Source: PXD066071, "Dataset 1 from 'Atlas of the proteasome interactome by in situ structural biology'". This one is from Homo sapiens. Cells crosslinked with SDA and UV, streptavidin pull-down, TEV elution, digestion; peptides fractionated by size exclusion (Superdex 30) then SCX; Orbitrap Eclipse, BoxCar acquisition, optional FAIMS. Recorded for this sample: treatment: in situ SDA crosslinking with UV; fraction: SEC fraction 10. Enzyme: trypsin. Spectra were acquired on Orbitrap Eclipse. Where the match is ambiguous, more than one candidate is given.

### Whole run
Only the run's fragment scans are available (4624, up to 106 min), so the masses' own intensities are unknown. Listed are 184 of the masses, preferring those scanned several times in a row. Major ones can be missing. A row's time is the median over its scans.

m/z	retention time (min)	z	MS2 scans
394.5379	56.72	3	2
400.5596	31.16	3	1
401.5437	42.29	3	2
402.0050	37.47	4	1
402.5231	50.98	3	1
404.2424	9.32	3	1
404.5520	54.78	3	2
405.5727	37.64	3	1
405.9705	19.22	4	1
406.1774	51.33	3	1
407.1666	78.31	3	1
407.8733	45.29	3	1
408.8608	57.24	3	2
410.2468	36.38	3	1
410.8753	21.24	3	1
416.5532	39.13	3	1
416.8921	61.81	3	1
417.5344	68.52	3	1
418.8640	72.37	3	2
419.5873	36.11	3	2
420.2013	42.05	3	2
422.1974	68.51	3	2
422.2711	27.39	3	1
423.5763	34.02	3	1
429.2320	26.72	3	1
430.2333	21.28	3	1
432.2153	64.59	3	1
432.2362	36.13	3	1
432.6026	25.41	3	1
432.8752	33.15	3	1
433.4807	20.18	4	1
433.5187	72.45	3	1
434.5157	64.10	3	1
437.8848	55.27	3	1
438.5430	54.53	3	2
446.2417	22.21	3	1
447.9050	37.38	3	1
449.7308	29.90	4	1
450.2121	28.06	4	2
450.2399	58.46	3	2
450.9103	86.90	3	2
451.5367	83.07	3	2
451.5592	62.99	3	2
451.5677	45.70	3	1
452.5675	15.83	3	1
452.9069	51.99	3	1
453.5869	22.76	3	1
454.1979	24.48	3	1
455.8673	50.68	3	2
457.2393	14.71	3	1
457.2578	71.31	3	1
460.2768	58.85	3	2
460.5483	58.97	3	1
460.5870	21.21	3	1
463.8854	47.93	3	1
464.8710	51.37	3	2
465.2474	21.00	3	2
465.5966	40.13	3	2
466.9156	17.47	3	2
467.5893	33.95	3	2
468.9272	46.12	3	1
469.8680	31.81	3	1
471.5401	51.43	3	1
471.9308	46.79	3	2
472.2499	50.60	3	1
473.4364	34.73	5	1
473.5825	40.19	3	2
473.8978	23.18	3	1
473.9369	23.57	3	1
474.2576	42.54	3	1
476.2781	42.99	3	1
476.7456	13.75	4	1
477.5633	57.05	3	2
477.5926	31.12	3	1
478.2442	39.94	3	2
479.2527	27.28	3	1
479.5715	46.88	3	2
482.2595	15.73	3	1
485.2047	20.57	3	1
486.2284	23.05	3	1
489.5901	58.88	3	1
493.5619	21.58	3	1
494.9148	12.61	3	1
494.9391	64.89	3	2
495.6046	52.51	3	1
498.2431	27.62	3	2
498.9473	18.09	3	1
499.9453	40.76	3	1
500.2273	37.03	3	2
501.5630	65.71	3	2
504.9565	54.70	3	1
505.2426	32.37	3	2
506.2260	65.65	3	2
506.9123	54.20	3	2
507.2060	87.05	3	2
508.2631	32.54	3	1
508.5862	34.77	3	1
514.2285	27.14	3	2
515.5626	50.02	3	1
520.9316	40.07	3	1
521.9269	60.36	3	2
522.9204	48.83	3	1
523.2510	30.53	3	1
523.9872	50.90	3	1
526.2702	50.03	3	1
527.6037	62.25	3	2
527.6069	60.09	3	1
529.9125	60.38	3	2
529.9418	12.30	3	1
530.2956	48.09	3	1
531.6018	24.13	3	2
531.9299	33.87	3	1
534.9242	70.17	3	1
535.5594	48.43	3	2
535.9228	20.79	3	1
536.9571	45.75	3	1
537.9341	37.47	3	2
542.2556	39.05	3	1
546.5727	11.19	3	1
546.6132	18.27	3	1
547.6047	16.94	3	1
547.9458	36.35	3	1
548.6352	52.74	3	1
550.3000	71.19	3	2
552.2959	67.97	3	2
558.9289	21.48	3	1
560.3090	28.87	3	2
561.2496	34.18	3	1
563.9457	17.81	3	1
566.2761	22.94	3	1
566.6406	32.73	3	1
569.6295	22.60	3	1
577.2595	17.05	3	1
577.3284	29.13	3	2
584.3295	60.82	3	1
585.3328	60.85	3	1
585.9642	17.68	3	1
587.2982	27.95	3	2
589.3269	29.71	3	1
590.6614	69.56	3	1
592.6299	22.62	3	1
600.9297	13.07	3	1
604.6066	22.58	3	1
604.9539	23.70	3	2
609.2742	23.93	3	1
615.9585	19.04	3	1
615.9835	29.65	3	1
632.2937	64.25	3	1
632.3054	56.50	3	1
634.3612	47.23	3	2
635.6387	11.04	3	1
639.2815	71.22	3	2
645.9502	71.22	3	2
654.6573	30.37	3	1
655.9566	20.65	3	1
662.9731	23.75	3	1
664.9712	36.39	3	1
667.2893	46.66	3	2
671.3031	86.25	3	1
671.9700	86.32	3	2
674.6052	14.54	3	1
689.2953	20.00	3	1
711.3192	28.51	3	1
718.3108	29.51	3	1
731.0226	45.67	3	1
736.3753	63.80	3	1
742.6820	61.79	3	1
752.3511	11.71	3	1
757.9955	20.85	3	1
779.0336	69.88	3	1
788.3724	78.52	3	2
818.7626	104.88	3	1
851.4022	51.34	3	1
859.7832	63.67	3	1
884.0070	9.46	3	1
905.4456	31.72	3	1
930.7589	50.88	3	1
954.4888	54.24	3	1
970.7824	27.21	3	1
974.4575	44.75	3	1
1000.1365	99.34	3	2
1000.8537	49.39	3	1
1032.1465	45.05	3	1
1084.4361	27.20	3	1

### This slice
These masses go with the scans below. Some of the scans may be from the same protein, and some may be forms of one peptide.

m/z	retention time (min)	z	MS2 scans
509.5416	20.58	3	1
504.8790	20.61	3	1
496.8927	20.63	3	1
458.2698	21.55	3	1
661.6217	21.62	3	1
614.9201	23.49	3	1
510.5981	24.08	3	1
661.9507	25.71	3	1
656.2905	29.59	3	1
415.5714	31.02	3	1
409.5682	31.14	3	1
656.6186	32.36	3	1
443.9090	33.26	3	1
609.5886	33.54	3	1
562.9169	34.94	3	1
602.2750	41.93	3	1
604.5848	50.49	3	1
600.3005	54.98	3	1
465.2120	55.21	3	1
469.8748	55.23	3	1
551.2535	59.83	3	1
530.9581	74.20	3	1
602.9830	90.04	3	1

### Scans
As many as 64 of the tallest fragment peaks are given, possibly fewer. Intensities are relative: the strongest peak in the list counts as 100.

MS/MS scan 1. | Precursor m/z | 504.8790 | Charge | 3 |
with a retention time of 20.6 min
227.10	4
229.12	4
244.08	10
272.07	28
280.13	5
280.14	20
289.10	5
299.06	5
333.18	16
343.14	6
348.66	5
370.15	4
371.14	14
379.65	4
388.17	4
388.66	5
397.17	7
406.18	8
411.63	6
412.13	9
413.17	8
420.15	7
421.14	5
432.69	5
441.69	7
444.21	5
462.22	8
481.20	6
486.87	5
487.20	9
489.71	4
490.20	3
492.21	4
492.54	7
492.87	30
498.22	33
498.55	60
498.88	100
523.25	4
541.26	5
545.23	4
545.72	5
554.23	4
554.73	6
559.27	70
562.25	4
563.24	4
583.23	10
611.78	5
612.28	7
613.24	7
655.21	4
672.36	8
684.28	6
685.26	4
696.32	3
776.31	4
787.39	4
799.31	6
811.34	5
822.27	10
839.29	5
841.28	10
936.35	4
Proposed sequence: QC[Carbamidomethyl]VENADLPEGEK + an aluminium ion in place of three protons (+23.958 Da) (site open) 0.90
Protein: 26S proteasome non-ATPase regulatory subunit 1 (PSMD1, Q99460)
Interpreted peaks:
333.18: y3
462.22: y4
559.27: y5
280.14: y5++
672.36: y6
811.34: y7
406.18: y7++
441.69: y8++
563.24: y10++
289.10: b2
388.17: b3
841.28: b7
444.21: y4-H2O
541.26: y5-H2O
397.17: y7-H2O++
432.69: y8-H2O++
489.71: y9-H2O++
490.20: y9-NH3++
554.23: y10-H2O++
554.73: y10-NH3++
272.07: b2-NH3
370.15: b3-H2O
371.14: b3-NH3
613.24: b5-H2O
684.28: b6-H2O
685.26: b6-NH3
936.35: b8-H2O
498.88: prec-H2O+++
227.10: internal PE
229.12: internal VE
413.17: internal PEGE

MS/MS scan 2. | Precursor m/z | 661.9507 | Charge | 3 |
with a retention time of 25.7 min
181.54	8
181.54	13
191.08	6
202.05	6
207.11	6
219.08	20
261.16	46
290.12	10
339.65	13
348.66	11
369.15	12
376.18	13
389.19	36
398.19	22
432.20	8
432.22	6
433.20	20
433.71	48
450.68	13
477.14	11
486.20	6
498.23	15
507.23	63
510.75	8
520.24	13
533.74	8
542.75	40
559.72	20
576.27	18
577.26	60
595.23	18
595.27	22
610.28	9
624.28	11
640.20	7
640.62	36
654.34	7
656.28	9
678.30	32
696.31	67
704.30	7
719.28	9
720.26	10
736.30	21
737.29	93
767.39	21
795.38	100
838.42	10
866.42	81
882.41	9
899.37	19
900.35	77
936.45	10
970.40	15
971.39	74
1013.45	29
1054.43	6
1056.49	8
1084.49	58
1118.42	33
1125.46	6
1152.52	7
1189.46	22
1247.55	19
Proposed sequence: RSGMYTVAM[Oxidation]AYC[Carbamidomethyl]GSGN[Deamidated]NK 0.90; else RSGMYTVAM[Oxidation]AYC[Carbamidomethyl]GSGNN[Deamidated]K 0.05
Protein: 26S proteasome non-ATPase regulatory subunit 1 (PSMD1, Q99460)
Interpreted peaks, taking the likeliest candidate:
261.16: y2
376.18: y3
433.20: y4
520.24: y5
577.26: y6
737.29: y7
369.15: y7++
900.35: y8
450.68: y8++
971.39: y9
486.20: y9++
1118.42: y10
559.72: y10++
1189.46: y11
595.23: y11++
432.20: b4
595.27: b5
696.31: b6
348.66: b6++
795.38: b7
398.19: b7++
866.42: b8
433.71: b8++
1013.45: b9
507.23: b9++
1084.49: b10
542.75: b10++
1247.55: b11
624.28: b11++
704.30: b12++
719.28: y7-H2O
720.26: y7-NH3
1054.43: y10-CH4SO
1125.46: y11-CH4SO
678.30: b6-H2O
339.65: b6-H2O++
389.19: b7-H2O++
498.23: b9-H2O++
533.74: b10-H2O++
767.39: a7
838.42: a8
1056.49: a10
640.62: prec-CH4SO+++
656.28: prec-NH3+++
191.08: internal AM[Oxidation]-CO
219.08: internal AM[Oxidation]
290.12: internal AM[Oxidation]A

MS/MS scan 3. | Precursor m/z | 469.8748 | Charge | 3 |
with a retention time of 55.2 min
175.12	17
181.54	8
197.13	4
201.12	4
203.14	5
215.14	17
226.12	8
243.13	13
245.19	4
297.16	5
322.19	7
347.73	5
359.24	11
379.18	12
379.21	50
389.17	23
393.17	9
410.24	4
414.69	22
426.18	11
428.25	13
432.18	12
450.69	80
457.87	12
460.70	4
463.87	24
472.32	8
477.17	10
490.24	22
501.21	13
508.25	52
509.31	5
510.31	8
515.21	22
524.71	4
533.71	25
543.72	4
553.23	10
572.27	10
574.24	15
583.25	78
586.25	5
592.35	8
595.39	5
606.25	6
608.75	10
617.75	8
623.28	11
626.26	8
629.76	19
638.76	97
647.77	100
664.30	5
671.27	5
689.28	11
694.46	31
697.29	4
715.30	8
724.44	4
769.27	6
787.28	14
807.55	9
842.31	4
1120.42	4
Proposed sequence: IEVLYEDEGFR with a calcium ion in place of two protons (+37.947 Da) (unlocalised) 0.90
Protein: 26S proteasome non-ATPase regulatory subunit 1 (PSMD1, Q99460)
Interpreted peaks:
175.12: y1
322.19: y2
379.21: y3
508.25: y4
623.28: y5
477.17: y7++
533.71: y8++
583.25: y9++
389.17: y9+++
647.77: y10++
432.18: y10+++
243.13: b2
490.24: y4-H2O
606.25: y5-NH3
524.71: y8-H2O++
574.24: y9-H2O++
638.76: y10-H2O++
215.14: a2
463.87: prec-H2O+++

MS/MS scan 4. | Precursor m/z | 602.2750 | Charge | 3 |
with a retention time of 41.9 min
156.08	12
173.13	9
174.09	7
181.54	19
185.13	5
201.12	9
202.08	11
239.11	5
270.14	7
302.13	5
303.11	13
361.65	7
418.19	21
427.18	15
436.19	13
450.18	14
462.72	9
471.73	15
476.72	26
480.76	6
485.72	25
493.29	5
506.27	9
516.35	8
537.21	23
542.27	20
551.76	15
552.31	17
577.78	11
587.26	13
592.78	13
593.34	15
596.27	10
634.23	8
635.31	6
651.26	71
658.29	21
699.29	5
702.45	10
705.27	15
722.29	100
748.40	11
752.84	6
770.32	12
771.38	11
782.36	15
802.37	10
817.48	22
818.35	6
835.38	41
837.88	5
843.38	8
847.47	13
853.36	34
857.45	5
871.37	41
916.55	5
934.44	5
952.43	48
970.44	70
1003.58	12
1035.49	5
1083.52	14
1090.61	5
Proposed sequence: NSVC[Carbamidomethyl]HTATVIANSFM[Oxidation]H 0.99
Protein: 26S proteasome non-ATPase regulatory subunit 1 (PSMD1, Q99460)
Interpreted peaks:
156.08: y1
303.11: y2
450.18: y3
537.21: y4
651.26: y5
722.29: y6
361.65: y6++
835.38: y7
418.19: y7++
934.44: y8
1035.49: y9
752.84: y13++
802.37: y14++
202.08: b2
699.29: b6
770.32: b7
871.37: b8
436.19: b8++
970.44: b9
485.72: b9++
1083.52: b10
542.27: b10++
577.78: b11++
239.11: y2-CH4SO
587.26: y5-CH4SO
634.23: y5-NH3
658.29: y6-CH4SO
705.27: y6-NH3
771.38: y7-CH4SO
818.35: y7-NH3
853.36: b8-H2O
427.18: b8-H2O++
952.43: b9-H2O
476.72: b9-H2O++
174.09: a2
596.27: prec-H2O+++
173.13: internal TV-CO
185.13: internal IA
201.12: internal TV

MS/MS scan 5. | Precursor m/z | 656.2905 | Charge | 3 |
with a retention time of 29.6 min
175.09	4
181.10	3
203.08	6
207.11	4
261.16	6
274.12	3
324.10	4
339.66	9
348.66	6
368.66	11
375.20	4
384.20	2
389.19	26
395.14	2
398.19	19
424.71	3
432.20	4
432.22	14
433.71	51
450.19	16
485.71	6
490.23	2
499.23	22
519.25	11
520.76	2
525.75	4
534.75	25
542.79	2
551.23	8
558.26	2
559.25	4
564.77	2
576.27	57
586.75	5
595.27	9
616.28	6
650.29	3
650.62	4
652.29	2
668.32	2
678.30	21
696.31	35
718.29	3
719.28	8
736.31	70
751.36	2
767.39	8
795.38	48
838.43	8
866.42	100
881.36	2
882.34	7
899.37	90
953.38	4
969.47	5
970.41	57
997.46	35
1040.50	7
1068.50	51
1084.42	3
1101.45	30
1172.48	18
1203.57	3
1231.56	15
Against scan 2, the neutral mass is about 16.98 Da lighter. Shared peaks include that scan's b5, b6, b6++, b7, b7++, b8, b8++ and y2. Shifted by that mass, divided by the ion's charge: scan 2's y10 to 1101.45, y10++ to 551.23, y11 to 1172.48, y11++ to 586.75.
Proposed sequence: RSGMYTVAMAYC[Carbamidomethyl]GSGNNK 0.99
Protein: 26S proteasome non-ATPase regulatory subunit 1 (PSMD1, Q99460)
Interpreted peaks:
261.16: y2
375.20: y3
432.22: y4
519.25: y5
576.27: y6
736.31: y7
368.66: y7++
899.37: y8
450.19: y8++
970.41: y9
485.71: y9++
1101.45: y10
551.23: y10++
1172.48: y11
586.75: y11++
432.20: b4
595.27: b5
696.31: b6
348.66: b6++
795.38: b7
398.19: b7++
866.42: b8
433.71: b8++
997.46: b9
499.23: b9++
1068.50: b10
534.75: b10++
1231.56: b11
616.28: b11++
558.26: y6-H2O
559.25: y6-NH3
718.29: y7-H2O
719.28: y7-NH3
881.36: y8-H2O
882.34: y8-NH3
953.38: y9-NH3
1084.42: y10-NH3
678.30: b6-H2O
339.66: b6-H2O++
389.19: b7-H2O++
424.71: b8-H2O++
490.23: b9-H2O++
525.75: b10-H2O++
668.32: a6
767.39: a7
838.43: a8
969.47: a9
1040.50: a10
1203.57: a11
650.29: prec-H2O+++
650.62: prec-NH3+++
175.09: internal AM-CO
203.08: internal AM
274.12: internal AMA
324.10: internal YC[Carbamidomethyl]
395.14: internal AYC[Carbamidomethyl]

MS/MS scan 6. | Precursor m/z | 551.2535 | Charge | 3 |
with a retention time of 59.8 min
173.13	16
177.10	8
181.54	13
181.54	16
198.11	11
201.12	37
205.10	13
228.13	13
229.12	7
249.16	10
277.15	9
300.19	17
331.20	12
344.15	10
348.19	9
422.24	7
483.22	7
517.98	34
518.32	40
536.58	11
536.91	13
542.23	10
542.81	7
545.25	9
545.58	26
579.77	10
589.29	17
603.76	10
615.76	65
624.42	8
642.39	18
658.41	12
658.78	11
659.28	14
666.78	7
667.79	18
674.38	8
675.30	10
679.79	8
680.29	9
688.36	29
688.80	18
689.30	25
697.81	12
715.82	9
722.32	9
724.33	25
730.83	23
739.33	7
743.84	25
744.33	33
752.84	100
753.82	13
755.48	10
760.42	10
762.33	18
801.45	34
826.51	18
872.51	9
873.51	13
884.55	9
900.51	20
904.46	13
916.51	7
Proposed sequence: no reliable match

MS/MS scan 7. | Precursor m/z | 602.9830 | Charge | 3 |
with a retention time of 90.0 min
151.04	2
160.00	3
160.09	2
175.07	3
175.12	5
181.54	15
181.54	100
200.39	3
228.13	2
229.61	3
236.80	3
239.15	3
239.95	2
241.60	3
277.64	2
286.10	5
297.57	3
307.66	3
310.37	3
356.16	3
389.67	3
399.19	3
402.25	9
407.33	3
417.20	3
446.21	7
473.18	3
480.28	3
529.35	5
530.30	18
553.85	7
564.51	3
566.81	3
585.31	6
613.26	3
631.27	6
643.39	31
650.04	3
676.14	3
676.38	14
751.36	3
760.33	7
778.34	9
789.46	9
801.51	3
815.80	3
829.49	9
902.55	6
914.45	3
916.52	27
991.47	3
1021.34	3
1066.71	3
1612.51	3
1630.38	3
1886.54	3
Proposed sequence: ESASQQFLSSVIQNLR 0.98
Protein: 26S proteasome non-ATPase regulatory subunit 1 (PSMD1, Q99460)
Interpreted peaks:
175.12: y1
402.25: y3
530.30: y4
643.39: y5
829.49: y7
916.52: y8
631.27: b6
778.34: b7
613.26: b6-H2O
760.33: b7-H2O

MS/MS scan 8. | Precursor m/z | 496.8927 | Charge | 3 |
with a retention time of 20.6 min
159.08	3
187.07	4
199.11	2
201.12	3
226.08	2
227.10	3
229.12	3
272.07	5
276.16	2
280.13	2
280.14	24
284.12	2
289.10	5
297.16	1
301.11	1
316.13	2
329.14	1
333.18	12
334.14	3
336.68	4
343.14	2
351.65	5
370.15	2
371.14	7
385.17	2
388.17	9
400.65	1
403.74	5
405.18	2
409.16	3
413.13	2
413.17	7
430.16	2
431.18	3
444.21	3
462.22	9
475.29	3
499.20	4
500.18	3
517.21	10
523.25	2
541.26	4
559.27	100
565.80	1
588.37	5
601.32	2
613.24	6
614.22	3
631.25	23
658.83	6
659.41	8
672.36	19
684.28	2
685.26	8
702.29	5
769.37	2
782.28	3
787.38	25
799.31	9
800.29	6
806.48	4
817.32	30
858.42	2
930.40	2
Relative to scan 1, this peptide measures about 23.96 Da lighter. Recurring here: scan 1's b2, b3, y3, y4, y5, y5++ and y6. Shifted by that mass: that scan's b7 to 817.32, y7 to 787.38.
Proposed sequence: QC[Carbamidomethyl]VENADLPEGEK 0.99
Protein: 26S proteasome non-ATPase regulatory subunit 1 (PSMD1, Q99460)
Interpreted peaks:
276.16: y2
333.18: y3
462.22: y4
559.27: y5
280.14: y5++
672.36: y6
336.68: y6++
787.38: y7
858.42: y8
289.10: b2
388.17: b3
517.21: b4
631.25: b5
702.29: b6
817.32: b7
930.40: b8
444.21: y4-H2O
541.26: y5-H2O
769.37: y7-H2O
272.07: b2-NH3
370.15: b3-H2O
371.14: b3-NH3
499.20: b4-H2O
500.18: b4-NH3
613.24: b5-H2O
614.22: b5-NH3
684.28: b6-H2O
685.26: b6-NH3
799.31: b7-H2O
800.29: b7-NH3
159.08: internal AD-CO
187.07: internal AD
199.11: internal PE-CO
201.12: internal VE-CO
227.10: internal PE
229.12: internal VE
284.12: internal PEG
301.11: internal NAD
413.17: internal PEGE
430.16: internal ENAD

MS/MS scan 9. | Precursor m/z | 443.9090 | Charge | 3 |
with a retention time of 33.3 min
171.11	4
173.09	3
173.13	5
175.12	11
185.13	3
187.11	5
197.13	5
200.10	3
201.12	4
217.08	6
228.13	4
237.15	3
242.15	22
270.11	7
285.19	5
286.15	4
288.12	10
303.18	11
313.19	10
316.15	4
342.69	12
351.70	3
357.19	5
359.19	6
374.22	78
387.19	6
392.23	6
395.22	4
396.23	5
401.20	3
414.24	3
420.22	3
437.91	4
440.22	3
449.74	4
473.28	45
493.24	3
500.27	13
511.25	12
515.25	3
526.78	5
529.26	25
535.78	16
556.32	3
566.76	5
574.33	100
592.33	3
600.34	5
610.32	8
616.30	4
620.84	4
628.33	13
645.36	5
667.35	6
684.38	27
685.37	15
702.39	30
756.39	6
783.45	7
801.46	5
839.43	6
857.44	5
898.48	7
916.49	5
Proposed sequence: AGLATDVQTVAQR 0.99
Protein: Proteasome subunit beta type-3 (PSMB3, P49720)
Interpreted peaks:
175.12: y1
303.18: y2
374.22: y3
473.28: y4
237.15: y4++
574.33: y5
702.39: y6
351.70: y6++
801.46: y7
916.49: y8
242.15: b3
313.19: b4
414.24: b5
529.26: b6
628.33: b7
756.39: b8
857.44: b9
286.15: y2-NH3
357.19: y3-NH3
556.32: y5-H2O
684.38: y6-H2O
685.37: y6-NH3
342.69: y6-H2O++
783.45: y7-H2O
392.23: y7-H2O++
898.48: y8-H2O
449.74: y8-H2O++
500.27: y9-H2O++
535.78: y10-H2O++
592.33: y11-H2O++
620.84: y12-H2O++
396.23: b5-H2O
511.25: b6-H2O
610.32: b7-H2O
839.43: b9-H2O
285.19: a4
600.34: a7
437.91: prec-H2O+++
171.11: internal GL
173.09: internal AT
173.13: internal TV-CO
185.13: internal LA
200.10: internal AQ
201.12: internal TV
217.08: internal TD
228.13: internal VQ
270.11: internal ATD-H2O
288.12: internal ATD
316.15: internal TDV
387.19: internal ATDV
401.20: internal LATD

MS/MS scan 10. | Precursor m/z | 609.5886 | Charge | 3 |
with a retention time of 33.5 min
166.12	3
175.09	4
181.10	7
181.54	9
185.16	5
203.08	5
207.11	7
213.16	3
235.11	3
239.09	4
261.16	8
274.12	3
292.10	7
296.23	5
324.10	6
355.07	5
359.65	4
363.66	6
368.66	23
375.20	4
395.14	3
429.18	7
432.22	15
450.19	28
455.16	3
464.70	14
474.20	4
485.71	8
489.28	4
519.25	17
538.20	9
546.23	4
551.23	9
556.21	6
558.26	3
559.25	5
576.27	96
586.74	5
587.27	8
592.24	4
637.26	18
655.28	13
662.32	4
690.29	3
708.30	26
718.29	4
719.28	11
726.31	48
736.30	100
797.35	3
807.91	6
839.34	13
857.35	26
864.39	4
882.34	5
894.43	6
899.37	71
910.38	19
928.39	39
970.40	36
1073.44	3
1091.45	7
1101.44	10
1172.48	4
Against scan 5, this peptide measures about 140.11 Da lighter. Recurring here: scan 5's y8, y8++, y9, y9++, y10, y10++, y11 and y11++. Shifted by that mass: that scan's b4 to 292.10 (b3 here), b5 to 455.16 (b4 here), b6 to 556.21 (b5 here), b7 to 655.28 (b6 here), b8 to 726.31 (b7 here).
Proposed sequence: SGM[Oxidation]YTVAMAYC[Carbamidomethyl]GSGNNK 0.99
Protein: 26S proteasome non-ATPase regulatory subunit 1 (PSMD1, Q99460)
Interpreted peaks:
261.16: y2
375.20: y3
432.22: y4
519.25: y5
576.27: y6
736.30: y7
368.66: y7++
899.37: y8
450.19: y8++
970.40: y9
485.71: y9++
1101.44: y10
551.23: y10++
1172.48: y11
586.74: y11++
292.10: b3
455.16: b4
556.21: b5
655.28: b6
726.31: b7
857.35: b8
928.39: b9
1091.45: b10
558.26: y6-H2O
559.25: y6-NH3
718.29: y7-H2O
719.28: y7-NH3
359.65: y7-H2O++
882.34: y8-NH3
538.20: b5-H2O
637.26: b6-H2O
662.32: b7-CH4SO
708.30: b7-H2O
839.34: b8-H2O
864.39: b9-CH4SO
910.38: b9-H2O
1073.44: b10-H2O
175.09: internal AM-CO
203.08: internal AM
207.11: internal AY-CO
235.11: internal AY
274.12: internal AMA
324.10: internal YC[Carbamidomethyl]
395.14: internal AYC[Carbamidomethyl]

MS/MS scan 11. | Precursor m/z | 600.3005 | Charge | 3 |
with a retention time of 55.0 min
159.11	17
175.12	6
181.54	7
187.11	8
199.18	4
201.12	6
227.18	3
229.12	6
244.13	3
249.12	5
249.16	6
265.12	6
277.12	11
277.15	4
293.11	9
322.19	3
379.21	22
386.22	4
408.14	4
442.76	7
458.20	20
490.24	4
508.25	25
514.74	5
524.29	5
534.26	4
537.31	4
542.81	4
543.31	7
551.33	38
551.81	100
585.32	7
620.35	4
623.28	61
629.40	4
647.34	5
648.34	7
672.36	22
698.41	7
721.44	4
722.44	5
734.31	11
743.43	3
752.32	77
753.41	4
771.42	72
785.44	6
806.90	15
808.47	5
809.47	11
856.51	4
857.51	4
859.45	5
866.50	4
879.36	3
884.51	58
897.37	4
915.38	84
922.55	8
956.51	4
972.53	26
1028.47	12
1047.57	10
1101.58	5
Against scan 3, the neutral mass is about 391.28 Da heavier. Recurring here: that scan's y1, y2, y3, y4 and y5.
Proposed sequence: SVDKIEVLYEDEGFR 0.99
Protein: 26S proteasome non-ATPase regulatory subunit 1 (PSMD1, Q99460)
Interpreted peaks:
175.12: y1
322.19: y2
379.21: y3
508.25: y4
623.28: y5
752.32: y6
915.38: y7
458.20: y7++
1028.47: y8
514.74: y8++
806.90: y13++
187.11: b2
543.31: b5
672.36: b6
771.42: b7
386.22: b7++
884.51: b8
442.76: b8++
1047.57: b9
524.29: b9++
490.24: y4-H2O
734.31: y6-H2O
897.37: y7-H2O
753.41: b7-H2O
866.50: b8-H2O
159.11: a2
743.43: a7
856.51: a8
201.12: internal EV-CO
229.12: internal EV
244.13: internal DK
249.16: internal LY-CO
265.12: internal YE-CO
277.15: internal LY
293.11: internal YE
408.14: internal YED
857.51: a8 iso1

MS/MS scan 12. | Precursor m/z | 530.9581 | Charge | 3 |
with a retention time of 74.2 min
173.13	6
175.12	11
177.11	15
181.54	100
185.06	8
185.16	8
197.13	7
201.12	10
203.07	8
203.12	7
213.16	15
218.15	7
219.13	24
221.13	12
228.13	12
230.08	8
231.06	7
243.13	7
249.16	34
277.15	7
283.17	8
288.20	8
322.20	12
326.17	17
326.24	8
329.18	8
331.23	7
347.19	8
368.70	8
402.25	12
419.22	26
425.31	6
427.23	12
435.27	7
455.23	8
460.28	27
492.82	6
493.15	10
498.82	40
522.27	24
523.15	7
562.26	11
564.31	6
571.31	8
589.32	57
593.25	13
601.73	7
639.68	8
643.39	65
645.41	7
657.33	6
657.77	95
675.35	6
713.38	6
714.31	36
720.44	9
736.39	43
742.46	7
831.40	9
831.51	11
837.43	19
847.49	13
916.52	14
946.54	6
Against scan 7, the neutral mass is about 216.07 Da lighter. Recurring here: scan 7's y1, y3, y5 and y8. Shifted by that mass: that scan's b7 to 562.26 (b5 here).
Proposed sequence: ASQQFLSSVIQNLR 0.99
Protein: 26S proteasome non-ATPase regulatory subunit 1 (PSMD1, Q99460)
Interpreted peaks:
175.12: y1
288.20: y2
402.25: y3
643.39: y5
322.20: y5++
742.46: y6
916.52: y8
562.26: b5
675.35: b6
657.33: b6-H2O
831.40: b8-H2O

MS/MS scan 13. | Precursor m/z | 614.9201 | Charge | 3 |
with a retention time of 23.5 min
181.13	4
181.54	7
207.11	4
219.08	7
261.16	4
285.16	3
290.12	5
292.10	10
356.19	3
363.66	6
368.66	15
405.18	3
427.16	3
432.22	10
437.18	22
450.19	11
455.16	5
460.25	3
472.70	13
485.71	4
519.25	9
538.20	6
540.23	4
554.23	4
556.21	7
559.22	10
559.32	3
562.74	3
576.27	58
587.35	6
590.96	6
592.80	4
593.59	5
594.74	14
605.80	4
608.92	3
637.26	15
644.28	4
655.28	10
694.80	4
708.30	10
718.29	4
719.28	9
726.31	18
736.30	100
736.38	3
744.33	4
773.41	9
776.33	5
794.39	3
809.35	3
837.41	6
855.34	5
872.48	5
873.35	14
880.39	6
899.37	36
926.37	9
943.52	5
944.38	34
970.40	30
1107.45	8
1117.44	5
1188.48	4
Compared with scan 10, this peptide measures about 15.99 Da heavier. Recurring here: that scan's y5, y6, y7, y7++, y8, y8++, y9 and y9++. Moved by the same mass, divided by the ion's charge: that scan's b8 to 873.35, b9 to 944.38, b10 to 1107.45, y10 to 1117.44, y10++ to 559.22.
Proposed sequence: SGM[Oxidation]YTVAM[Oxidation]AYC[Carbamidomethyl]GSGNNK 0.99
Protein: 26S proteasome non-ATPase regulatory subunit 1 (PSMD1, Q99460)
Interpreted peaks:
261.16: y2
432.22: y4
519.25: y5
576.27: y6
736.30: y7
368.66: y7++
899.37: y8
450.19: y8++
970.40: y9
485.71: y9++
1117.44: y10
559.22: y10++
1188.48: y11
594.74: y11++
644.28: y12++
694.80: y13++
776.33: y14++
292.10: b3
455.16: b4
556.21: b5
655.28: b6
726.31: b7
873.35: b8
944.38: b9
1107.45: b10
718.29: y7-H2O
719.28: y7-NH3
562.74: y11-CH4SO++
744.33: y14-CH4SO++
538.20: b5-H2O
637.26: b6-H2O
708.30: b7-H2O
809.35: b8-CH4SO
855.34: b8-H2O
880.39: b9-CH4SO
926.37: b9-H2O
427.16: a4
593.59: prec-CH4SO+++
608.92: prec-H2O+++
219.08: internal AM[Oxidation]
290.12: internal AM[Oxidation]A

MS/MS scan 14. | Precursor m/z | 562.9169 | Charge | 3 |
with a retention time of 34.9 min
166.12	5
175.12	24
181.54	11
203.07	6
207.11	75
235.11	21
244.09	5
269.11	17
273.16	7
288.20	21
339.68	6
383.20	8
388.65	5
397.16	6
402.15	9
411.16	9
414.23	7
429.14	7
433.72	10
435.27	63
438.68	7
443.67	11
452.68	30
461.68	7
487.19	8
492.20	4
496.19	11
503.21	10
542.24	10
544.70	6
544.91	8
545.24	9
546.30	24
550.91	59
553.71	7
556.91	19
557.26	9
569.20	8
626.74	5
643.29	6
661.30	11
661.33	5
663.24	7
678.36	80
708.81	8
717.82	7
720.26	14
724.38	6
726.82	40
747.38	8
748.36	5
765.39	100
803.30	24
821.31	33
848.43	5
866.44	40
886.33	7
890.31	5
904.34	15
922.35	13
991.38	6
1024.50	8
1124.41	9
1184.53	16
Proposed sequence: SFMHC[Carbamidomethyl]GTTSDQFLR 0.99
Protein: 26S proteasome non-ATPase regulatory subunit 1 (PSMD1, Q99460)
Interpreted peaks:
175.12: y1
288.20: y2
435.27: y3
678.36: y5
339.68: y5++
765.39: y6
383.20: y6++
866.44: y7
433.72: y7++
1024.50: y9
1184.53: y10
661.30: y11++
726.82: y12++
235.11: b2
503.21: b4
663.24: b5
720.26: b6
821.31: b7
411.16: b7++
922.35: b8
461.68: b8++
1124.41: b10
626.74: b11++
546.30: y4-NH3
661.33: y5-NH3
747.38: y6-H2O
748.36: y6-NH3
848.43: y7-H2O
717.82: y12-H2O++
803.30: b7-H2O
402.15: b7-H2O++
904.34: b8-H2O
452.68: b8-H2O++
991.38: b9-H2O
496.19: b9-H2O++
553.71: b10-H2O++
207.11: a2
556.91: prec-H2O+++
203.07: internal SD
244.09: internal DQ
269.11: internal MH
429.14: internal MHC[Carbamidomethyl]

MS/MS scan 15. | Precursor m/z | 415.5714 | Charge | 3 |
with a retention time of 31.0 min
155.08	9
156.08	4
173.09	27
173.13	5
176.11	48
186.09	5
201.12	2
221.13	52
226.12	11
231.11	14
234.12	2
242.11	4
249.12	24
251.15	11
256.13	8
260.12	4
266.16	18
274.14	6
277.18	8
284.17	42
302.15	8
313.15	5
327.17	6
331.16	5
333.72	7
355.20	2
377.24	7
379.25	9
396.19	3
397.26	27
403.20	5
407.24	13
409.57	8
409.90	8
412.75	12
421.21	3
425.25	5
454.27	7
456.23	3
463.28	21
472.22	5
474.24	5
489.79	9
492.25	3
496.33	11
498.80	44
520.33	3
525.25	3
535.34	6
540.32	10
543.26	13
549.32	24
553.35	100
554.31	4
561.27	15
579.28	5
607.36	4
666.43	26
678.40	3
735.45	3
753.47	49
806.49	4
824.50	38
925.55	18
Proposed sequence: FTATASLGVIHK 0.99
Protein: 26S proteasome non-ATPase regulatory subunit 1 (PSMD1, Q99460)
Interpreted peaks:
284.17: y2
397.26: y3
496.33: y4
553.35: y5
277.18: y5++
666.43: y6
333.72: y6++
753.47: y7
377.24: y7++
824.50: y8
412.75: y8++
925.55: y9
463.28: y9++
498.80: y10++
549.32: y11++
249.12: b2
421.21: b4
492.25: b5
579.28: b6
266.16: y2-H2O
379.25: y3-H2O
735.45: y7-H2O
806.49: y8-H2O
454.27: y9-H2O++
489.79: y10-H2O++
540.32: y11-H2O++
231.11: b2-H2O
302.15: b3-H2O
403.20: b4-H2O
474.24: b5-H2O
561.27: b6-H2O
221.13: a2
409.57: prec-H2O+++
155.08: internal TA-H2O
173.09: internal TA
173.13: internal SL-CO
201.12: internal SL
242.11: internal TAS-H2O
251.15: internal IH
256.13: internal TAT-H2O
260.12: internal TAS
274.14: internal TAT
331.16: internal ATAS
407.24: internal GVIH
409.90: prec-H2O+++ iso1

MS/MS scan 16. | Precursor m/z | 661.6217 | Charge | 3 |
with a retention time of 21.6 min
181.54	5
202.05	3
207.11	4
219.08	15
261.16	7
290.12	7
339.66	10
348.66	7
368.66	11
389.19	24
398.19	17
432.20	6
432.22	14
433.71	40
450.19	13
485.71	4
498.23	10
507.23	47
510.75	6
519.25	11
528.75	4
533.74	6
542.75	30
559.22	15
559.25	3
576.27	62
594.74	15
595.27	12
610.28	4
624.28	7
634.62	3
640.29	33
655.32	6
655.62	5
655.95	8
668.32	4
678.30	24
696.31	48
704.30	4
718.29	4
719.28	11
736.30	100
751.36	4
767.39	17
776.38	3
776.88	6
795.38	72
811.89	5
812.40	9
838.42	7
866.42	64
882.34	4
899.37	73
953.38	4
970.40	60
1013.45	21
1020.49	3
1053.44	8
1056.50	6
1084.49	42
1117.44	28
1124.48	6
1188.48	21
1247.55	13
Relative to scan 2, this peptide measures about 0.99 Da lighter. Shared peaks include that scan's b9, b9++, b10, b10++, b11, b11++, b12++ and y2. Moved by the same mass, divided by the ion's charge: scan 2's y4 to 432.22, y5 to 519.25, y6 to 576.27, y7 to 736.30, y7++ to 368.66.
Proposed sequence: RSGMYTVAM[Oxidation]AYC[Carbamidomethyl]GSGNNK 0.99
Protein: 26S proteasome non-ATPase regulatory subunit 1 (PSMD1, Q99460)
Interpreted peaks:
261.16: y2
432.22: y4
519.25: y5
576.27: y6
736.30: y7
368.66: y7++
899.37: y8
450.19: y8++
970.40: y9
485.71: y9++
1117.44: y10
559.22: y10++
1188.48: y11
594.74: y11++
432.20: b4
595.27: b5
696.31: b6
348.66: b6++
795.38: b7
398.19: b7++
866.42: b8
433.71: b8++
1013.45: b9
507.23: b9++
1084.49: b10
542.75: b10++
1247.55: b11
624.28: b11++
704.30: b12++
559.25: y6-NH3
718.29: y7-H2O
719.28: y7-NH3
882.34: y8-NH3
953.38: y9-NH3
1053.44: y10-CH4SO
1124.48: y11-CH4SO
678.30: b6-H2O
339.66: b6-H2O++
389.19: b7-H2O++
498.23: b9-H2O++
1020.49: b10-CH4SO
533.74: b10-H2O++
668.32: a6
767.39: a7
838.42: a8
1056.50: a10
640.29: prec-CH4SO+++
655.62: prec-H2O+++
655.95: prec-NH3+++
219.08: internal AM[Oxidation]
290.12: internal AM[Oxidation]A

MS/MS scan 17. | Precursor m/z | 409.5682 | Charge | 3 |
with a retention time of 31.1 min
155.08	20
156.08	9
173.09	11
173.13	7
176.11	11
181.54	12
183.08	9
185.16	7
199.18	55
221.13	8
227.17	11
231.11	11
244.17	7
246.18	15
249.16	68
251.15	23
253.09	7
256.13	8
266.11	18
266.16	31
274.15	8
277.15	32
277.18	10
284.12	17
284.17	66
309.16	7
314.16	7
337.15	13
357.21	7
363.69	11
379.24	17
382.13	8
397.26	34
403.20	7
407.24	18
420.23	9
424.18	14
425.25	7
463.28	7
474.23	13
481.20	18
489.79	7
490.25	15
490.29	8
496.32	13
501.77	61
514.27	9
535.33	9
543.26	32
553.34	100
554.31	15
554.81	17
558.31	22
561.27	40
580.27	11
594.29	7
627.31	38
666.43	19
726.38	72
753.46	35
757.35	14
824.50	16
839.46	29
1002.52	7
Relative to scan 15, the neutral mass is about 18.01 Da lighter. Shared peaks include scan 15's y3, y4, y5, y5++, y6, y7, y8 and y9++. Shifted by that mass: that scan's b2 to 231.11, b4 to 403.20, b5 to 474.23, b6 to 561.27.
Proposed sequence: FT[Dehydrated]ATASLGVIHK 0.55; else FTAT[Dehydrated]ASLGVIHK 0.25; else something else 0.20
Protein: 26S proteasome non-ATPase regulatory subunit 1 (PSMD1, Q99460), if the peptide is right
Interpreted peaks, taking the likeliest candidate:
284.17: y2
397.26: y3
496.32: y4
553.34: y5
277.18: y5++
666.43: y6
753.46: y7
824.50: y8
463.28: y9++
231.11: b2
403.20: b4
474.23: b5
561.27: b6
266.16: y2-H2O
379.24: y3-H2O
489.79: y10-H2O++
543.26: b6-H2O
274.15: a3
256.13: internal T[Dehydrated]AT
357.21: internal SLGV
407.24: internal GVIH
490.29: y10-H2O++ iso1

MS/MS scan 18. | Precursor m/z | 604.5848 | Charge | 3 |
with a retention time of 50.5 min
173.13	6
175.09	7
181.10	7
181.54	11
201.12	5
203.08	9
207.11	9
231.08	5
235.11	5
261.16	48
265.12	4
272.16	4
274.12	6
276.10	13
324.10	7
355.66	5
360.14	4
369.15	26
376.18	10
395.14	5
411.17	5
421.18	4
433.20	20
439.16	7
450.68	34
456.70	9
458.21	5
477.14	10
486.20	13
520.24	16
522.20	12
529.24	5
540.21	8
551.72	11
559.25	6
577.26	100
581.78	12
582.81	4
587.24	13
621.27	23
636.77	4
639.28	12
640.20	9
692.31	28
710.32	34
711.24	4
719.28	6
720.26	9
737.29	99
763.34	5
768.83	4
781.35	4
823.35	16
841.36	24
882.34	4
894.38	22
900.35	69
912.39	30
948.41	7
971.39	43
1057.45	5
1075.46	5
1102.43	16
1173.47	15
Compared with scan 2, this peptide measures about 172.10 Da lighter. Recurring here: scan 2's y5, y6, y7, y7++, y8, y8++, y9 and y9++. Moved by the same mass: scan 2's b9 to 841.36 (b8 here), b10 to 912.39 (b9 here), b11 to 1075.46 (b10 here).
Proposed sequence: SGMYTVAMAYC[Carbamidomethyl]GSGN[Deamidated]NK 0.90; else SGMYTVAMAYC[Carbamidomethyl]GSGNN[Deamidated]K 0.10
Protein: 26S proteasome non-ATPase regulatory subunit 1 (PSMD1, Q99460)
Interpreted peaks, taking the likeliest candidate:
261.16: y2
376.18: y3
433.20: y4
520.24: y5
577.26: y6
737.29: y7
369.15: y7++
900.35: y8
450.68: y8++
971.39: y9
486.20: y9++
1102.43: y10
551.72: y10++
1173.47: y11
587.24: y11++
636.77: y12++
768.83: y14++
276.10: b3
439.16: b4
540.21: b5
639.28: b6
710.32: b7
841.36: b8
912.39: b9
1075.46: b10
559.25: y6-H2O
719.28: y7-H2O
720.26: y7-NH3
360.14: y7-H2O++
882.34: y8-H2O
522.20: b5-H2O
621.27: b6-H2O
692.31: b7-H2O
823.35: b8-H2O
894.38: b9-H2O
1057.45: b10-H2O
411.17: a4
173.13: internal TV-CO
175.09: internal AM-CO
201.12: internal TV
203.08: internal AM
207.11: internal AY-CO
235.11: internal AY
265.12: internal YT
272.16: internal TVA
274.12: internal AMA
324.10: internal YC[Carbamidomethyl]
395.14: internal AYC[Carbamidomethyl]

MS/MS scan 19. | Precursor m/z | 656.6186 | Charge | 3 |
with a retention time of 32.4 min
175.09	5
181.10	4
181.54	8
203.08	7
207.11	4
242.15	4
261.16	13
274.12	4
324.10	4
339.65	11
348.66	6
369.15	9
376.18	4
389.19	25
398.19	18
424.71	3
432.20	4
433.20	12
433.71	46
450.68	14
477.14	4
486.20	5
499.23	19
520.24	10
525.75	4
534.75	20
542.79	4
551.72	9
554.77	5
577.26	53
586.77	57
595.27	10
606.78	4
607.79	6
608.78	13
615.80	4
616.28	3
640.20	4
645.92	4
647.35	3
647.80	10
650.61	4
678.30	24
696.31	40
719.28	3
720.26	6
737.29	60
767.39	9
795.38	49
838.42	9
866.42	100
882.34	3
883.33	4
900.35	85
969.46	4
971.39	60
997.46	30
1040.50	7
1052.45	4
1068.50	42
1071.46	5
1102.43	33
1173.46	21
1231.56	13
Against scan 5, this peptide measures about 0.98 Da heavier. Shared peaks include that scan's b8++, b9, b9++, b10, b10++, b11, b11++ and y2. Moved by the same mass: that scan's y3 to 376.18, y4 to 433.20, y5 to 520.24, y6 to 577.26, y7 to 737.29.
Proposed sequence: RSGMYTVAMAYC[Carbamidomethyl]GSGN[Deamidated]NK 0.90; else RSGMYTVAMAYC[Carbamidomethyl]GSGNN[Deamidated]K 0.05
Protein: 26S proteasome non-ATPase regulatory subunit 1 (PSMD1, Q99460)
Interpreted peaks, taking the likeliest candidate:
261.16: y2
376.18: y3
433.20: y4
520.24: y5
577.26: y6
737.29: y7
369.15: y7++
900.35: y8
450.68: y8++
971.39: y9
486.20: y9++
1102.43: y10
551.72: y10++
1173.46: y11
432.20: b4
595.27: b5
696.31: b6
348.66: b6++
795.38: b7
398.19: b7++
866.42: b8
433.71: b8++
997.46: b9
499.23: b9++
1068.50: b10
534.75: b10++
1231.56: b11
616.28: b11++
719.28: y7-H2O
720.26: y7-NH3
882.34: y8-H2O
883.33: y8-NH3
678.30: b6-H2O
339.65: b6-H2O++
389.19: b7-H2O++
424.71: b8-H2O++
525.75: b10-H2O++
767.39: a7
838.42: a8
969.46: a9
1040.50: a10
650.61: prec-H2O+++
175.09: internal AM-CO
203.08: internal AM
274.12: internal AMA
324.10: internal YC[Carbamidomethyl]

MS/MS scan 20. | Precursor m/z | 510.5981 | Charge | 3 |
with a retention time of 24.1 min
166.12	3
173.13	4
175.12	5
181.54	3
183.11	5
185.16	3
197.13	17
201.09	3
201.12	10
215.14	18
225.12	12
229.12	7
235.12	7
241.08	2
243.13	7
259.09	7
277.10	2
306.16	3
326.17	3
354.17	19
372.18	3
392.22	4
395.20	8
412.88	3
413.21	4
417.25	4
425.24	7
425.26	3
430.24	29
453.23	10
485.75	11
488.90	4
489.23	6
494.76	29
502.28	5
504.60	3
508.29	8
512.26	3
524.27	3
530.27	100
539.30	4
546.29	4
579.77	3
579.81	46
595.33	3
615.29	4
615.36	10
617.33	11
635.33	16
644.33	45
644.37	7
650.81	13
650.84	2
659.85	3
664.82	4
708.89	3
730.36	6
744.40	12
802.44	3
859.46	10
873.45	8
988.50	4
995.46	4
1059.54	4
Proposed sequence: ELEVAEGGKAELER 0.99
Protein: Hsp90 co-chaperone Cdc37 (CDC37, Q16543)
Interpreted peaks:
175.12: y1
417.25: y3
546.29: y4
617.33: y5
802.44: y7
859.46: y8
430.24: y8++
988.50: y9
494.76: y9++
1059.54: y10
530.27: y10++
579.81: y11++
644.33: y12++
243.13: b2
372.18: b3
485.75: y9-H2O++
635.33: y12-H2O++
225.12: b2-H2O
354.17: b3-H2O
453.23: b4-H2O
524.27: b5-H2O
215.14: a2
201.09: internal AE
201.12: internal EV-CO
229.12: internal EV

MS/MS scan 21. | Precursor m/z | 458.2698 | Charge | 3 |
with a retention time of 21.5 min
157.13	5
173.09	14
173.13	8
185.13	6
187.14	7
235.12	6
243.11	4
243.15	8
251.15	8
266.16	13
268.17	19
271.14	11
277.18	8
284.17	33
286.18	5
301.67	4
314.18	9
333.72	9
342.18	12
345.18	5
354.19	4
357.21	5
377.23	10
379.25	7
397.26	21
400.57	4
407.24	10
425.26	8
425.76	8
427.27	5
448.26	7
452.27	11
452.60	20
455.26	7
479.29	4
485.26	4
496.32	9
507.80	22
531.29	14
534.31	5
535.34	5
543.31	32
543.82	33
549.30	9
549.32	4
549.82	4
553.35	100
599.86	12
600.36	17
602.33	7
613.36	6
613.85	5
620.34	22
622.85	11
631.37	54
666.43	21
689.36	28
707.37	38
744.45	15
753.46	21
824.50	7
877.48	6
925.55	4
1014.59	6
Against scan 15, this peptide measures about 128.10 Da heavier. Shared peaks include that scan's y5++, y6, y6++, y7, y7++, y8, y9 and y11++. Shifted by that mass: that scan's b4 to 549.30 (b5 here), b5 to 620.34 (b6 here), b6 to 707.37 (b7 here).
Proposed sequence: KFTATASLGVIHK 0.99
Protein: 26S proteasome non-ATPase regulatory subunit 1 (PSMD1, Q99460)
Interpreted peaks:
284.17: y2
397.26: y3
496.32: y4
553.35: y5
277.18: y5++
666.43: y6
333.72: y6++
753.46: y7
377.23: y7++
824.50: y8
925.55: y9
549.32: y11++
622.85: y12++
448.26: b4
549.30: b5
620.34: b6
707.37: b7
354.19: b7++
877.48: b9
613.85: b12++
266.16: y2-H2O
379.25: y3-H2O
531.29: b5-H2O
602.33: b6-H2O
301.67: b6-H2O++
689.36: b7-H2O
345.18: b7-H2O++
452.27: prec-H2O+++
452.60: prec-NH3+++
173.09: internal TA
251.15: internal IH
357.21: internal SLGV
407.24: internal GVIH
549.82: y11++ iso1

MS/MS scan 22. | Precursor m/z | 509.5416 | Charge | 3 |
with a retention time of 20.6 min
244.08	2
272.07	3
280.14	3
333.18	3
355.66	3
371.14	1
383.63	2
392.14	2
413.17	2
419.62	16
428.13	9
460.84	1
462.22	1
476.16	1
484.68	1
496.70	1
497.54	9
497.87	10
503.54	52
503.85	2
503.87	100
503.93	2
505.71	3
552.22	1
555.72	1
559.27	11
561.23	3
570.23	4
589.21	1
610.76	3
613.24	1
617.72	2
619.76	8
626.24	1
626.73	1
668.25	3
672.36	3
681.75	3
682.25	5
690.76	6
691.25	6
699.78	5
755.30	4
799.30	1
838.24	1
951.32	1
Relative to scan 8, the neutral mass is about 37.95 Da heavier. The peaks in common include that scan's y3, y4, y5, y5++ and y6.
Proposed sequence: QC[Carbamidomethyl]VENADLPEGEK, carrying a calcium ion in place of two protons (+37.947 Da) at an undetermined site 0.90
Protein: 26S proteasome non-ATPase regulatory subunit 1 (PSMD1, Q99460)
Interpreted peaks:
333.18: y3
462.22: y4
559.27: y5
280.14: y5++
672.36: y6
413.17: y7++
505.71: y9++
570.23: y10++
619.76: y11++
699.78: y12++
496.70: y9-H2O++
561.23: y10-H2O++
610.76: y11-H2O++
272.07: b2-NH3
371.14: b3-NH3
613.24: b5-H2O
838.24: b7-NH3
951.32: b8-NH3
503.54: prec-H2O+++
503.87: prec-NH3+++

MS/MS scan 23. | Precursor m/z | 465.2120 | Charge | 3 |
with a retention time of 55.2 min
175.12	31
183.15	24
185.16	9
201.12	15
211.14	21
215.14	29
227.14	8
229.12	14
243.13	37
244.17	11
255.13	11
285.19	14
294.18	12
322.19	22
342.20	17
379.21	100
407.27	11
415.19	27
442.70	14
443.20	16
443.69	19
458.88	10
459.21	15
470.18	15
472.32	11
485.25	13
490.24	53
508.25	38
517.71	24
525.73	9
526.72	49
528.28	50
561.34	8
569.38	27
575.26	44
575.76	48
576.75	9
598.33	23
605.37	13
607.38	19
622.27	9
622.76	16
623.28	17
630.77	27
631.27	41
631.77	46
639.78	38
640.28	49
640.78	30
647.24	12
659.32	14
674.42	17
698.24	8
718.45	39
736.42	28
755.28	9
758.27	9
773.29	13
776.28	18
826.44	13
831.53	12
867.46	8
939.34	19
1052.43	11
Relative to scan 3, the neutral mass is about 13.99 Da lighter. Shared peaks include that scan's b2, y1, y2, y3 and y4. Moved by the same mass, divided by the ion's charge: that scan's y7++ to 470.18, y8++ to 526.72, y10++ to 640.78.
Proposed sequence: IEVLYEDEGFR, carrying an aluminium ion in place of three protons (+23.958 Da) at an undetermined site 0.90
Protein: 26S proteasome non-ATPase regulatory subunit 1 (PSMD1, Q99460)
Interpreted peaks:
175.12: y1
322.19: y2
379.21: y3
508.25: y4
647.24: y5
776.28: y6
939.34: y7
470.18: y7++
1052.43: y8
526.72: y8++
640.78: y10++
243.13: b2
342.20: b3
490.24: y4-H2O
758.27: y6-H2O
517.71: y8-H2O++
631.77: y10-H2O++
215.14: a2
459.21: prec-H2O+++

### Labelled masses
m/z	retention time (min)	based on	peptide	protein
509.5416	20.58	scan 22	QC[Carbamidomethyl]VENADLPEGEK + a calcium ion in place of two protons (+37.947 Da) (site open)	PSMD1
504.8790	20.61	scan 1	QC[Carbamidomethyl]VENADLPEGEK and an aluminium ion in place of three protons (+23.958 Da), position not fixed by the fragments	PSMD1
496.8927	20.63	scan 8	QC[Carbamidomethyl]VENADLPEGEK	PSMD1
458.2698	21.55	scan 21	KFTATASLGVIHK	PSMD1
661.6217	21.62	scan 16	RSGMYTVAM[Oxidation]AYC[Carbamidomethyl]GSGNNK	PSMD1
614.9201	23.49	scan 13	SGM[Oxidation]YTVAM[Oxidation]AYC[Carbamidomethyl]GSGNNK	PSMD1
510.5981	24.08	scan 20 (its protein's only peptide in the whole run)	ELEVAEGGKAELER	CDC37 (rests on one peptide)
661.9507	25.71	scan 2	RSGMYTVAM[Oxidation]AYC[Carbamidomethyl]GSGN[Deamidated]NK (site uncertain)	PSMD1
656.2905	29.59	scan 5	RSGMYTVAMAYC[Carbamidomethyl]GSGNNK	PSMD1
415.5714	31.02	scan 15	FTATASLGVIHK	PSMD1
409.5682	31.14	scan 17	FT[Dehydrated]ATASLGVIHK (uncertain)	PSMD1, if the peptide is right
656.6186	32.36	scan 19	RSGMYTVAMAYC[Carbamidomethyl]GSGN[Deamidated]NK (site uncertain)	PSMD1
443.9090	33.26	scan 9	AGLATDVQTVAQR	PSMB3
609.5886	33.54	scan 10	SGM[Oxidation]YTVAMAYC[Carbamidomethyl]GSGNNK	PSMD1
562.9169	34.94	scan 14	SFMHC[Carbamidomethyl]GTTSDQFLR	PSMD1
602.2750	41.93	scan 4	NSVC[Carbamidomethyl]HTATVIANSFM[Oxidation]H	PSMD1
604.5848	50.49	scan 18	SGMYTVAMAYC[Carbamidomethyl]GSGN[Deamidated]NK (site uncertain)	PSMD1
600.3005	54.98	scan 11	SVDKIEVLYEDEGFR	PSMD1
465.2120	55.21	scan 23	IEVLYEDEGFR + an aluminium ion in place of three protons (+23.958 Da) (site open)	PSMD1
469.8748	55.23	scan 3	IEVLYEDEGFR + a calcium ion in place of two protons (+37.947 Da) (site open)	PSMD1
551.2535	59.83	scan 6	unlabelled	-
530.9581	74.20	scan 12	ASQQFLSSVIQNLR	PSMD1
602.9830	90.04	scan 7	ESASQQFLSSVIQNLR	PSMD1

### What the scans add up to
- Scans 1, 2, 3, 4, 5, 7, 8, 10, 11, 12, 13, 14, 15, 16, 18, 19, 21, 22 and 23: 11 peptides of 26S proteasome non-ATPase regulatory subunit 1 (PSMD1, Q99460). These scans cover residues 41-55, 111-123, 254-269, 362-387, 401-413 and 580-597 of its 953 residues. Scan 17 may belong here too.